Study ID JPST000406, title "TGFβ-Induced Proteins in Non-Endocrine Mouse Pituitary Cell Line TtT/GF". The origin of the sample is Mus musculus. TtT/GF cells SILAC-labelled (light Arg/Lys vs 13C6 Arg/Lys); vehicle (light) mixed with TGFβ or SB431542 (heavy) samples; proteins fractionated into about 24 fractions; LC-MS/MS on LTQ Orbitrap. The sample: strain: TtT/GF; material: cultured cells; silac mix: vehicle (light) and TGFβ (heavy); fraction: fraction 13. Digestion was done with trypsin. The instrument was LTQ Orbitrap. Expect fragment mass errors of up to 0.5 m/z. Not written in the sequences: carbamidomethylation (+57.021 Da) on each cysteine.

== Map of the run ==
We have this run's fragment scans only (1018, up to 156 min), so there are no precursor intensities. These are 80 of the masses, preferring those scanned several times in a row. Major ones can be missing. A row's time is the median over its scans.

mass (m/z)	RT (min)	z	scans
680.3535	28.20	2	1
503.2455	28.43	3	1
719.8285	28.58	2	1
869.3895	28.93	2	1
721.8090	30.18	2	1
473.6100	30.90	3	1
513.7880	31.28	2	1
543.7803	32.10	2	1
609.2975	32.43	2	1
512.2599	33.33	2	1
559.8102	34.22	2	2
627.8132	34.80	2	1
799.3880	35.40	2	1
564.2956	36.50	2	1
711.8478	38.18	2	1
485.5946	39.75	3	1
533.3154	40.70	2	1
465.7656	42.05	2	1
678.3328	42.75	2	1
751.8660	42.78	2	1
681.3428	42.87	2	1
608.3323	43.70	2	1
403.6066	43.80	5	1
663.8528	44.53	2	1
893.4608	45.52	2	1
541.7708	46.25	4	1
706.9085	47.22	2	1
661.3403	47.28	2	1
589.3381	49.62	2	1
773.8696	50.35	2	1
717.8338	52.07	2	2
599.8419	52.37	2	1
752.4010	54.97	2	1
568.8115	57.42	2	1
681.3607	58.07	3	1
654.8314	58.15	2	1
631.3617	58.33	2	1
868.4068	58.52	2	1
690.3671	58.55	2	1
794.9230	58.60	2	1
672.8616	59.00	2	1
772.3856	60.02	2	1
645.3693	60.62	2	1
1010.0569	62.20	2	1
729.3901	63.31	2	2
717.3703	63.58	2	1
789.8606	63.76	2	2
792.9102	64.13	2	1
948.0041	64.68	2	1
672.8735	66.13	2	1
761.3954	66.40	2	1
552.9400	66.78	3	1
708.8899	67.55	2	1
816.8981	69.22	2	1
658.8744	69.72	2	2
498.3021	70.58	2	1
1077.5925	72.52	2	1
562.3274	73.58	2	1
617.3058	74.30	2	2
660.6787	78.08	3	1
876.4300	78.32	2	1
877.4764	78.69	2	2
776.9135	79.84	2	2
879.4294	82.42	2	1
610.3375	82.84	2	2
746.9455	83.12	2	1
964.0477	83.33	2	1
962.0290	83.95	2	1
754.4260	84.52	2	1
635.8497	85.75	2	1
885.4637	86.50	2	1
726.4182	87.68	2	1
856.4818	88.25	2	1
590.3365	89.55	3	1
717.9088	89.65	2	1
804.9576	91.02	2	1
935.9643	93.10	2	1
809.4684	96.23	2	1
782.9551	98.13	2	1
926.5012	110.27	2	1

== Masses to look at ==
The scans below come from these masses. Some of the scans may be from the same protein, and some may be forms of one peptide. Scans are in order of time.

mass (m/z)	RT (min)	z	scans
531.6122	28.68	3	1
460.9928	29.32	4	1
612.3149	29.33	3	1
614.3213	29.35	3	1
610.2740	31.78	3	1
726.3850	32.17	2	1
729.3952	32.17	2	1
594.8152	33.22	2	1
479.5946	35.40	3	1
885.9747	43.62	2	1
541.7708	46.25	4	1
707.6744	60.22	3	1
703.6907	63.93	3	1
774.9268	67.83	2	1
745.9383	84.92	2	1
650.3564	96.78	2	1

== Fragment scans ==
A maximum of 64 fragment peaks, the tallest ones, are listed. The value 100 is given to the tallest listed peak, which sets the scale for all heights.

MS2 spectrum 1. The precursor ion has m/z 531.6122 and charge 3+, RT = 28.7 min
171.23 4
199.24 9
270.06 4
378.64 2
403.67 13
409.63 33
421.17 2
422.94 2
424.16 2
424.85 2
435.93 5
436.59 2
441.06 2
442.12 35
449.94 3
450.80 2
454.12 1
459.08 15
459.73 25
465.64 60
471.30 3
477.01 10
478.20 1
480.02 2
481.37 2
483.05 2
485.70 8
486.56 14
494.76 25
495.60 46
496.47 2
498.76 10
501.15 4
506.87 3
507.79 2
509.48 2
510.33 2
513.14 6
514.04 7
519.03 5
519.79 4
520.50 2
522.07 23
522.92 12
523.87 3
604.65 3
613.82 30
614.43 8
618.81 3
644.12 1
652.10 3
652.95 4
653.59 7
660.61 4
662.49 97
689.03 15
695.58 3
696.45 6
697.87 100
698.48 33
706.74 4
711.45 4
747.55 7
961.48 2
Putative IDs:
1. VVAPHQLHSEANER[+6.0201] [0.99]
Protein: Mitochondrial import inner membrane translocase subunit Tim29 (Timm29, Q8BGX2)
Peak annotations: 171.23 is a2+ | 199.24 is b2+ | 270.06 is b3+ | 403.67 is y10-H2O+++ | 409.63 is y10+++ | 424.85 is y7++ | 442.12 is b8++ or y11+++ | 459.73 is y12-H2O+++ | 465.64 is y12+++ | 495.60 is y4+ | 496.47 is y4+ M+1 | 498.76 is y13+++ | 613.82 is y10++ | 662.49 is y11++ | 689.03 is y12-H2O++ | 697.87 is y12++ | 711.45 is y6+ | 747.55 is y13++ | 961.48 is y8+

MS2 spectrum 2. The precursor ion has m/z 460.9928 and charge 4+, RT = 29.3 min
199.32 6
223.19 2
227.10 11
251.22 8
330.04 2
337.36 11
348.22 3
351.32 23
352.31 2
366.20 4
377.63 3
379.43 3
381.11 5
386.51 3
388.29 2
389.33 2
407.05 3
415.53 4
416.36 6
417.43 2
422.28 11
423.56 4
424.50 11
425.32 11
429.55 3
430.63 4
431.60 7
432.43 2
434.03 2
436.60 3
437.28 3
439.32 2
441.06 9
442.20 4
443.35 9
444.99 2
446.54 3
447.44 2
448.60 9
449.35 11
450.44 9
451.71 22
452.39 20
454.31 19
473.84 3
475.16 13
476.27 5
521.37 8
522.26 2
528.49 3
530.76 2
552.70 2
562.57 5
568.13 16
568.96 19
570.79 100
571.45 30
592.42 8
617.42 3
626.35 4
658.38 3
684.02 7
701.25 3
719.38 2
Putative IDs:
1. HLSHPEPEQQHVIQR[+6.0201] [0.99]
Protein: Apoptotic chromatin condensation inducer in the nucleus (Acin1, Q9JIX8)
Peak annotations: 223.19 is a2+ | 251.22 is b2+ | 351.32 is b6++ | 422.28 is y3+ | 441.06 is b11+++ | 475.16 is b4+ | 476.27 is b4+ M+1 | 521.37 is y4+ | 568.96 is y14+++ | 570.79 is y9++ | 658.38 is y5+

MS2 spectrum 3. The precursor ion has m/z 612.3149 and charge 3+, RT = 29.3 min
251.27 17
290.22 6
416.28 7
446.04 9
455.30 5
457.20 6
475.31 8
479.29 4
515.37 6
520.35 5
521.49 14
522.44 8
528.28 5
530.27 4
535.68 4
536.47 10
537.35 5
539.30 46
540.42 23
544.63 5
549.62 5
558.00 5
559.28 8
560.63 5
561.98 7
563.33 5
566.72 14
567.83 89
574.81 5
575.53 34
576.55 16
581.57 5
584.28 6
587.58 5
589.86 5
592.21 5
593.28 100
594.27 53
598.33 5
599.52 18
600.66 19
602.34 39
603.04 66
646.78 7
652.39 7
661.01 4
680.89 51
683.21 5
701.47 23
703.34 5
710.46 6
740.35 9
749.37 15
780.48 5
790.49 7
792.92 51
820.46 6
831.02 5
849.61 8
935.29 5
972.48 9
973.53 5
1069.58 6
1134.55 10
Compared with scan 2, the neutral mass is about 6.02 Da lighter. Recurring here: that scan's b2+ and b4+. Shifted by that mass, divided by the ion's charge: that scan's y3+ to 416.28, y4+ to 515.37, y9++ to 567.83, y14+++ to 566.72.
Putative IDs:
1. HLSHPEPEQQHVIQR [0.99]
Protein: Apoptotic chromatin condensation inducer in the nucleus (Acin1, Q9JIX8)
Peak annotations: 251.27 is b2+ | 416.28 is y3+ | 475.31 is b4+ | 515.37 is y4+ | 559.28 is y9-H2O++ or y9-NH3++ | 566.72 is y14+++ | 567.83 is y9++ | 661.01 is b11++ | 680.89 is y11++ | 701.47 is b6+ | 710.46 is b12++ | 749.37 is y12++ | 792.92 is y13++ | 831.02 is b14++ | 849.61 is y14++ | 1134.55 is y9+

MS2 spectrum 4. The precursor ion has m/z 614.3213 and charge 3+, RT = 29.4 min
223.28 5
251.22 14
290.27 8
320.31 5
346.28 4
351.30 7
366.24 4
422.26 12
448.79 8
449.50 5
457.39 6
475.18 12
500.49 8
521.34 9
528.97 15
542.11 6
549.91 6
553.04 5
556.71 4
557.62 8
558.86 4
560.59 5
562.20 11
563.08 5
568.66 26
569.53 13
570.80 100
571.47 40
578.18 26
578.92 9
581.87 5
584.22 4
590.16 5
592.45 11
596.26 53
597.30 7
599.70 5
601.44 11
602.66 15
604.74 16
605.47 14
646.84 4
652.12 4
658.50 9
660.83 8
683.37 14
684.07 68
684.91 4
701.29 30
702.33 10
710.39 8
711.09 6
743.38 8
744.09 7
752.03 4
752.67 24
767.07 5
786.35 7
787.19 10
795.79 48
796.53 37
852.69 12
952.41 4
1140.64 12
The same neutral mass as scan 2, at another charge and at about the same time. Recurring here: scan 2's b2+, b4+, b6++, y3+, y4+, y5+, y9++ and y14+++.
Putative IDs:
1. HLSHPEPEQQHVIQR[+6.0201] [0.99]
Protein: Apoptotic chromatin condensation inducer in the nucleus (Acin1, Q9JIX8)
Peak annotations: 251.22 is b2+ | 351.30 is b6++ | 422.26 is y3+ | 475.18 is b4+ | 521.34 is y4+ | 568.66 is y14+++ | 570.80 is y9++ | 592.45 is b10++ | 658.50 is y5+ | 660.83 is b11++ | 683.37 is b6-H2O+ | 684.07 is y11++ | 701.29 is b6+ | 702.33 is b6+ M+1 | 710.39 is b12++ | 743.38 is y12-H2O++ | 752.67 is y12++ | 767.07 is b13++ | 795.79 is y13++ | 852.69 is y14++ | 1140.64 is y9+

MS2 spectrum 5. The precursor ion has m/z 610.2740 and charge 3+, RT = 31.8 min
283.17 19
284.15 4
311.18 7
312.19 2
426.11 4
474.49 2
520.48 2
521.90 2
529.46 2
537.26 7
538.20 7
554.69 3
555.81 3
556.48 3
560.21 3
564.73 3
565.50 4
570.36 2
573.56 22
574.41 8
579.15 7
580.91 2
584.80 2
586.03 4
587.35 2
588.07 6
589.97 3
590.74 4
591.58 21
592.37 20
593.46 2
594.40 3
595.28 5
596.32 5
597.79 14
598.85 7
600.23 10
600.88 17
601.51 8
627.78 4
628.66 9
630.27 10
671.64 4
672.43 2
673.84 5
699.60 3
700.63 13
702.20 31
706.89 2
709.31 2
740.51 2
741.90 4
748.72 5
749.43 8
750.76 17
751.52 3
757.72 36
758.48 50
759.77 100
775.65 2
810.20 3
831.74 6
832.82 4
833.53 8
Putative IDs:
1. YFDGSGGNNHAVEHYR[+6.0201] [0.99]
Protein: Ubiquitin carboxyl-terminal hydrolase 5 (Usp5, P56399)
Peak annotations: 283.17 is a2+ | 311.18 is b2+ | 426.11 is b3+ | 570.36 is b5+ | 573.56 is y9++ | 630.27 is y11++ | 702.20 is y13++ | 709.31 is y5+ | 759.77 is y14++

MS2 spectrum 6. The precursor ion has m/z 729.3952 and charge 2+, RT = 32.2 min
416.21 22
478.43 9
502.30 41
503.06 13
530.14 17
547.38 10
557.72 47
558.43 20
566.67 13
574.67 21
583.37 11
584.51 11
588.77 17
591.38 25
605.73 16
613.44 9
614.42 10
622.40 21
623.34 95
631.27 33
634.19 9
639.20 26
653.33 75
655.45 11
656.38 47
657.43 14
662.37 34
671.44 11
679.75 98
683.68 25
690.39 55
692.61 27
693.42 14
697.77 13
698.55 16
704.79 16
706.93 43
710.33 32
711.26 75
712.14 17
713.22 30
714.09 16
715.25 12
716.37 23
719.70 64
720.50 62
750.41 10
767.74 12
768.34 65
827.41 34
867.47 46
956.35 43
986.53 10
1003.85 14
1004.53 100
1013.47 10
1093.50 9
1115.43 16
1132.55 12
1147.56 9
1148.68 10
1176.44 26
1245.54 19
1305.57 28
Putative IDs:
1. VLLQHVHEGYEK[+6.0201] [0.99]
Protein: E3 ubiquitin-protein ligase ARIH1 (Arih1, Q9Z1K5)
Peak annotations: 502.30 is y4+ | 591.38 is b5+ | 623.34 is y10++ | 631.27 is y5+ | 653.33 is b11++ | 679.75 is y11++ | 690.39 is b6+ | 750.41 is y6-H2O+ | 768.34 is y6+ | 827.41 is b7+ | 867.47 is y7+ | 956.35 is b8+ | 986.53 is y8-H2O+ | 1004.53 is y8+ | 1013.47 is b9+ | 1132.55 is y9+ | 1176.44 is b10+ | 1245.54 is y10+ | 1305.57 is b11+

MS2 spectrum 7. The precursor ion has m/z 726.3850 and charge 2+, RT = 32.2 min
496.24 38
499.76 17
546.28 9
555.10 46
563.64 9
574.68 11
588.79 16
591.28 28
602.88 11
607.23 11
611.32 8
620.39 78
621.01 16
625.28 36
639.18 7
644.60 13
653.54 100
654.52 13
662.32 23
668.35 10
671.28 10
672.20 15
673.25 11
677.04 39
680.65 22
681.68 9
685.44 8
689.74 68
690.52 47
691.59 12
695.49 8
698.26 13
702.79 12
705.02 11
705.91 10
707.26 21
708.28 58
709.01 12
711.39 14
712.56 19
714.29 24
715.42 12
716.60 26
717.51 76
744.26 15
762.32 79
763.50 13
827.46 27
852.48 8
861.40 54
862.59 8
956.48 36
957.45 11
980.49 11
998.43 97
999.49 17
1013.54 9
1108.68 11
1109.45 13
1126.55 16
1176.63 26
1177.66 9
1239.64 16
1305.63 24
Relative to scan 6, the neutral mass is about 6.02 Da lighter. Shared peaks include that scan's b5+, b7+, b8+, b9+, b10+, b11+ and b11++. Shifted by that mass: that scan's y4+ to 496.24, y5+ to 625.28, y6+ to 762.32, y7+ to 861.40, y8+ to 998.43.
Putative IDs:
1. VLLQHVHEGYEK [0.99]
Protein: E3 ubiquitin-protein ligase ARIH1 (Arih1, Q9Z1K5)
Peak annotations: 496.24 is y4+ | 499.76 is y8++ | 591.28 is b5+ | 607.23 is y5-H2O+ | 611.32 is y10-H2O++ | 620.39 is y10++ | 625.28 is y5+ | 653.54 is b11++ | 677.04 is y11++ | 717.51 is p-H2O++ | 744.26 is y6-H2O+ | 762.32 is y6+ | 763.50 is y6+ M+1 | 827.46 is b7+ | 861.40 is y7+ | 862.59 is y7+ M+1 | 956.48 is b8+ | 957.45 is b8+ M+1 | 998.43 is y8+ | 999.49 is y8+ M+1 | 1013.54 is b9+ | 1109.45 is y9-NH3+ | 1126.55 is y9+ | 1176.63 is b10+ | 1177.66 is b10+ M+1 | 1239.64 is y10+ | 1305.63 is b11+

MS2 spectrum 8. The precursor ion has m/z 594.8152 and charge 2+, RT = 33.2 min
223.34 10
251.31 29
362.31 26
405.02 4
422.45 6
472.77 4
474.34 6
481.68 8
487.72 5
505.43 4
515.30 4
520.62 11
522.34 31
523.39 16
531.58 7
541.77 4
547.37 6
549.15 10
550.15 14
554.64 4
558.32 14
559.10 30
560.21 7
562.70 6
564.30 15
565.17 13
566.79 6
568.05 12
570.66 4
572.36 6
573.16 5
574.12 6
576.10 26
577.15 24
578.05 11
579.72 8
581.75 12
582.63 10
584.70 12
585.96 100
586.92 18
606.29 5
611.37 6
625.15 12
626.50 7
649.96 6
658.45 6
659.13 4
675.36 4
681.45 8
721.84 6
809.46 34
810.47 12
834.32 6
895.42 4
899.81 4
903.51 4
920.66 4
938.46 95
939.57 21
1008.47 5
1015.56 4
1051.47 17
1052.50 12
Putative IDs:
1. HLEQCVQLR[+6.0201] [0.99]
Protein: Triple functional domain protein (Trio, Q0KL02)
Peak annotations: 223.34 is a2+ | 251.31 is b2+ | 362.31 is b3-H2O+ | 422.45 is y3+ | 585.96 is p-H2O++ | 681.45 is y5+ | 809.46 is y6+ | 810.47 is y6+ M+1 | 895.42 is b7+ | 938.46 is y7+ | 939.57 is y7+ M+1 | 1008.47 is b8+ | 1051.47 is y8+ | 1052.50 is y8+ M+1

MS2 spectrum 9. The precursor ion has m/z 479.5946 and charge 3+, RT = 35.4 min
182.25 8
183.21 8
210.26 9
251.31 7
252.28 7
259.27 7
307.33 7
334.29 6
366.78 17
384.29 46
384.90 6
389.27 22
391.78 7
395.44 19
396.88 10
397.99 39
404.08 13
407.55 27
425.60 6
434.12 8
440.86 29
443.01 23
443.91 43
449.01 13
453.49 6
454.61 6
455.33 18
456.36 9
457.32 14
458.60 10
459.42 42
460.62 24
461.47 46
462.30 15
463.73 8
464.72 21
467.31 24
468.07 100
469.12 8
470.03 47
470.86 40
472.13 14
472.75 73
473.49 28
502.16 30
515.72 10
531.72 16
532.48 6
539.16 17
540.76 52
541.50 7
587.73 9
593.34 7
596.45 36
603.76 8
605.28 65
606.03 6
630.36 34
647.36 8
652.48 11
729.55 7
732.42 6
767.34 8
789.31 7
Putative IDs:
1. QVEEALHQLHAR[+6.0201] [0.99]
Protein: 26S proteasome non-ATPase regulatory subunit 9 (Psmd9, Q9CR00)
Peak annotations: 252.28 is y2+ | 384.29 is y6++ | 389.27 is y3+ | 404.08 is y10+++ or b7++ | 440.86 is y7++ | 459.42 is b8-H2O++ | 468.07 is b8++ or b4-H2O+ | 502.16 is y4+ | 515.72 is b9-H2O++ | 539.16 is b5-H2O+ | 540.76 is y9++ | 593.34 is b10++ | 605.28 is y10++ | 630.36 is y5+ | 767.34 is y6+

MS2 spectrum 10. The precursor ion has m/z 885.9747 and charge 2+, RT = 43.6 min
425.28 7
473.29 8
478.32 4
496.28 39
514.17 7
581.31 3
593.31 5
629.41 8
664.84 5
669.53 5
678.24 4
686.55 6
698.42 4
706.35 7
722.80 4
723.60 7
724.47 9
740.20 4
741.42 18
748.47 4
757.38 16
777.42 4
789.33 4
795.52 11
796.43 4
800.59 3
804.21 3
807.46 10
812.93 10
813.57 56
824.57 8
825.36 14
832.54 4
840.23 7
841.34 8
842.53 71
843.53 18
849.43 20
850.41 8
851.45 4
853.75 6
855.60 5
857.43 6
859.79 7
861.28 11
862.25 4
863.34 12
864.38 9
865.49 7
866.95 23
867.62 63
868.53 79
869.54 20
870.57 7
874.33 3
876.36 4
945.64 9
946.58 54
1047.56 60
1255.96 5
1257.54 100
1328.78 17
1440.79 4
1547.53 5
Putative IDs:
1. EQGQAPITPQQGQALAK[+6.0201] [0.99]
Protein: Rho-related GTP-binding protein RhoG (Rhog, P84096)
Peak annotations: 496.28 is b5-H2O+ | 514.17 is b5+ | 629.41 is y12++ | 664.84 is y13++ | 706.35 is b7-H2O+ | 724.47 is b7+ | 757.38 is y15++ | 807.46 is b8-H2O+ | 825.36 is b8+ | 849.43 is y8+ | 850.41 is y8+ M+1 | 946.58 is y9+ | 1047.56 is y10+ | 1257.54 is y12+ | 1328.78 is y13+

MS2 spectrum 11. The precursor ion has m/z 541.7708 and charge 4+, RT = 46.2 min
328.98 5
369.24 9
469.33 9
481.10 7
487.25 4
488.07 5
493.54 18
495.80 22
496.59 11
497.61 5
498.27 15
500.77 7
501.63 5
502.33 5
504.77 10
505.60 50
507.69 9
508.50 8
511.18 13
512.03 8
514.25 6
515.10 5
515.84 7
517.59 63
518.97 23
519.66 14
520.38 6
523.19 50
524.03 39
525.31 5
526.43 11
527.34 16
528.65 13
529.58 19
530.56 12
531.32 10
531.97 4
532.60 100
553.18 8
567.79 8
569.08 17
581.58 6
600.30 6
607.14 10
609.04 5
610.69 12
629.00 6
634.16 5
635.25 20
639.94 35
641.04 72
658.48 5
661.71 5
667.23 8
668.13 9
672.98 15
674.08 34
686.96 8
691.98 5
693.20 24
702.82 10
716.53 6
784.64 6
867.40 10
Putative IDs:
1. SGVTDHYALDDHHALHLTR[+6.0201] [0.99]
Protein: Methylcrotonoyl-CoA carboxylase beta chain, mitochondrial (Mccc2, Q3ULD5)
Peak annotations: 495.80 is y8++ | 532.60 is y4+ | 610.69 is y10++ | 641.04 is y16+++ | 674.08 is y17+++ | 693.20 is y18+++ | 702.82 is y12++ | 716.53 is y6+ | 784.64 is y13++

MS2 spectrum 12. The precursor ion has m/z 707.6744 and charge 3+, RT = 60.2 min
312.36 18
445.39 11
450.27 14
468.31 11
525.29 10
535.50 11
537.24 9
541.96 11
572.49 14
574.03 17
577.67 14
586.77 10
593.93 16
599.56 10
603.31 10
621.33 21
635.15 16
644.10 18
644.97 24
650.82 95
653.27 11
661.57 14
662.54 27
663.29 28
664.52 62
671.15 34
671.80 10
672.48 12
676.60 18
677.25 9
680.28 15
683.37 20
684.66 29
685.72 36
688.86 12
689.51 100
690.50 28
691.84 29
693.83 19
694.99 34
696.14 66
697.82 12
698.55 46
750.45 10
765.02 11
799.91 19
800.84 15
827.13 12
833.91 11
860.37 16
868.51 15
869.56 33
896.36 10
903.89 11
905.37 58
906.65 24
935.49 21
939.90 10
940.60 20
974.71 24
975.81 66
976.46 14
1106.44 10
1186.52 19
Putative IDs:
1. AVAAAHTFFVGNPEHMEMR[+6.0201] [0.99]
Protein: Prolyl 3-hydroxylase 1 (P3h1, Q3V1T4)
Peak annotations: 468.31 is y7++ | 525.29 is y8++ | 593.93 is b12++ | 603.31 is y10++ | 750.45 is y12++ | 869.56 is y14++ | 905.37 is b17++ or y15++ | 935.49 is y7+ | 940.60 is y16++ | 975.81 is y17++ | 1106.44 is y9+ | 1186.52 is b12+

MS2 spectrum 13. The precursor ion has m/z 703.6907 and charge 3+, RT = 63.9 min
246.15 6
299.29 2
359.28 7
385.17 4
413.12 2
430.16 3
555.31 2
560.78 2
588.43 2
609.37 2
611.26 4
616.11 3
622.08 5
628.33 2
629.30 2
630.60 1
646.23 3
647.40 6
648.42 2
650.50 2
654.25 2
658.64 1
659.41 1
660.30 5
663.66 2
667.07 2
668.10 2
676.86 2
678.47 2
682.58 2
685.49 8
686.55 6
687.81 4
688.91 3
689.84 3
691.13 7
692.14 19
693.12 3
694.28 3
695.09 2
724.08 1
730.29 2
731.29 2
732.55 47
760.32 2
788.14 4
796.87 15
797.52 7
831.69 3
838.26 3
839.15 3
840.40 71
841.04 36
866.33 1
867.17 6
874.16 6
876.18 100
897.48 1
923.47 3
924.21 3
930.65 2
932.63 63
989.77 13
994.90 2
Putative IDs:
1. MNLASEPQEVLHIGSAHNR[+6.0201] [0.99]
Protein: PDZ and LIM domain protein 1 (Pdlim1, O70400)
Peak annotations: 246.15 is b2+ | 359.28 is b3+ | 430.16 is b4+ | 646.23 is b6+ | 647.40 is y6+ | 648.42 is y6+ M+1 | 732.55 is y13++ | 796.87 is y14++ | 840.40 is y15++ | 876.18 is y16++ | 932.63 is y17++ | 989.77 is y18++

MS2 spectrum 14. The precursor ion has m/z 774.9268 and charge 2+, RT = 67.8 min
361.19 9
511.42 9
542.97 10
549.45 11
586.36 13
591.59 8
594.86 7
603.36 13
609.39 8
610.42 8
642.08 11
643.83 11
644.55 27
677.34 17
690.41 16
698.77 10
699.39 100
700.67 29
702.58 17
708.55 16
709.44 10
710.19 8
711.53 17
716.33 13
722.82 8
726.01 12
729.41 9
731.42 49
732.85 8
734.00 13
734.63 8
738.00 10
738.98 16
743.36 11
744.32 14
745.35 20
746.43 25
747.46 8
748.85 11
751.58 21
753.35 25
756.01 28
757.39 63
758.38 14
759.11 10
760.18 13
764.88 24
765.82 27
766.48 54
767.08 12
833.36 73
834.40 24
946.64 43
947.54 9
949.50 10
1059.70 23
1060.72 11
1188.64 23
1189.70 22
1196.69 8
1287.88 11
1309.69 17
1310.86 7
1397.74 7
Putative IDs:
1. NFVELISHQQLSK[+6.0201] [0.99]
Protein: Testis-expressed protein 10 (Tex10, Q3URQ0)
Peak annotations: 361.19 is b3+ | 586.36 is b5-NH3+ | 591.59 is y5-H2O+ | 594.86 is y10++ | 603.36 is b5+ | 609.39 is y5+ | 644.55 is y11++ | 716.33 is b6+ | 729.41 is y6-NH3+ | 746.43 is y6+ | 747.46 is y6+ M+1 | 765.82 is p-H2O++ | 833.36 is y7+ | 834.40 is y7+ M+1 | 946.64 is y8+ | 947.54 is y8+ M+1 | 1059.70 is y9+ | 1060.72 is y9+ M+1 | 1188.64 is y10+ | 1189.70 is y10+ M+1 | 1196.69 is b10+ | 1287.88 is y11+ | 1309.69 is b11+ | 1310.86 is b11+ M+1

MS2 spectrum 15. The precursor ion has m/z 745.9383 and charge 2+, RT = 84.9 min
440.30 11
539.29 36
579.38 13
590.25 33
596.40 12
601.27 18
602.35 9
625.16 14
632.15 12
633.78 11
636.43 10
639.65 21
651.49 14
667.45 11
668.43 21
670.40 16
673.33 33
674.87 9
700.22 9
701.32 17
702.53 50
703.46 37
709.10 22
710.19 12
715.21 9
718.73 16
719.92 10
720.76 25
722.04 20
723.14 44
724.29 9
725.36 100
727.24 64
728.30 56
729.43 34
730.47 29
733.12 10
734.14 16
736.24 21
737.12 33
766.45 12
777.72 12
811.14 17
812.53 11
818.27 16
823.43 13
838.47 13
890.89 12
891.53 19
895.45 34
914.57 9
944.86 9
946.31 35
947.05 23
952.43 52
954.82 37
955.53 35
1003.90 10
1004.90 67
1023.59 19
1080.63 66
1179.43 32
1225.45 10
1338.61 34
Putative IDs:
1. VLVVGAGGIGCELLK[+6.0201] [0.99]
Protein: SUMO-activating enzyme subunit 2 (Uba2, Q9Z1F9)
Peak annotations: 440.30 is a5+ | 539.29 is b6+ | 590.25 is y12++ | 596.40 is b7+ | 668.43 is y5+ | 725.36 is y6+ | 737.12 is p-H2O++ | 766.45 is b9+ | 823.43 is b10+ | 838.47 is y7+ | 895.45 is y8+ | 952.43 is y9+ | 1023.59 is y10+ | 1080.63 is y11+ | 1179.43 is y12+ | 1338.61 is b14+

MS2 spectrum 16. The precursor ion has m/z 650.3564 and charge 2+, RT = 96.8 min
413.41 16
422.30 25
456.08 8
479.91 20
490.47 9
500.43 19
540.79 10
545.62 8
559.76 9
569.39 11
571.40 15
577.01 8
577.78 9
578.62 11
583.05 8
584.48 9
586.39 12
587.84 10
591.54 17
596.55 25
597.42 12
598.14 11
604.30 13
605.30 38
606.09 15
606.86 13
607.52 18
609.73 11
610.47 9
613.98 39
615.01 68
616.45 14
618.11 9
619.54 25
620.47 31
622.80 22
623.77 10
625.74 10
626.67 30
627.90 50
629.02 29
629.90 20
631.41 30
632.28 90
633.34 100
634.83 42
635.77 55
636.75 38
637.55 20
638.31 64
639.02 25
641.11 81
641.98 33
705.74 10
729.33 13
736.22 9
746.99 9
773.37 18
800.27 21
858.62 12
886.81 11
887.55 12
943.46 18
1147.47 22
Putative IDs:
1. GGELGLAMASFLK[+6.0201] [0.99]
Protein: Acyl-coenzyme A thioesterase 1 (Acot1, O55137) (or a close relative)
Peak annotations: 413.41 is y3+ | 500.43 is y4+ | 571.40 is y5+ | 598.14 is b7+ | 641.11 is p-H2O++ | 729.33 is b8+ | 773.37 is y7+ | 800.27 is b9+ | 887.55 is b10+ | 943.46 is y9+ | 1147.47 is b12+

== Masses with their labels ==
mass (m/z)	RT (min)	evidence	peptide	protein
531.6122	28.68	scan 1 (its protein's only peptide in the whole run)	VVAPHQLHSEANER[+6.0201]	Timm29 (rests on one peptide)
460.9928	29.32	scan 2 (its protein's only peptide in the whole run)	HLSHPEPEQQHVIQR[+6.0201]	Acin1 (rests on one peptide)
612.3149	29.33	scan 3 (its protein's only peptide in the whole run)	HLSHPEPEQQHVIQR	Acin1 (rests on one peptide)
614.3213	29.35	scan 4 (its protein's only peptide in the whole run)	HLSHPEPEQQHVIQR[+6.0201]	Acin1 (rests on one peptide)
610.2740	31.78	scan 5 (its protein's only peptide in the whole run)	YFDGSGGNNHAVEHYR[+6.0201]	Usp5 (rests on one peptide)
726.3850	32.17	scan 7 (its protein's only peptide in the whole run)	VLLQHVHEGYEK	Arih1 (rests on one peptide)
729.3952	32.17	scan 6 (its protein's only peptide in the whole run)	VLLQHVHEGYEK[+6.0201]	Arih1 (rests on one peptide)
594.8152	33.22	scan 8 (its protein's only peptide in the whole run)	HLEQCVQLR[+6.0201]	Trio (rests on one peptide)
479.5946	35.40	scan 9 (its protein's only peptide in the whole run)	QVEEALHQLHAR[+6.0201]	Psmd9 (rests on one peptide)
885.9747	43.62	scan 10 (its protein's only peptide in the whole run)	EQGQAPITPQQGQALAK[+6.0201]	Rhog (rests on one peptide)
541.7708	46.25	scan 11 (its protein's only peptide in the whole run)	SGVTDHYALDDHHALHLTR[+6.0201]	Mccc2 (rests on one peptide)
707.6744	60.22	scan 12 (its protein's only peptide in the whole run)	AVAAAHTFFVGNPEHMEMR[+6.0201]	P3h1 (rests on one peptide)
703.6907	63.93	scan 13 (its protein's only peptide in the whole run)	MNLASEPQEVLHIGSAHNR[+6.0201]	Pdlim1 (rests on one peptide)
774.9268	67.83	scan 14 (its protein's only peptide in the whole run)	NFVELISHQQLSK[+6.0201]	Tex10 (rests on one peptide)
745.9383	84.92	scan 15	VLVVGAGGIGCELLK[+6.0201]	Uba2
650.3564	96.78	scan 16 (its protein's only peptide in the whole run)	GGELGLAMASFLK[+6.0201]	Acot1 (or a close relative) (rests on one peptide)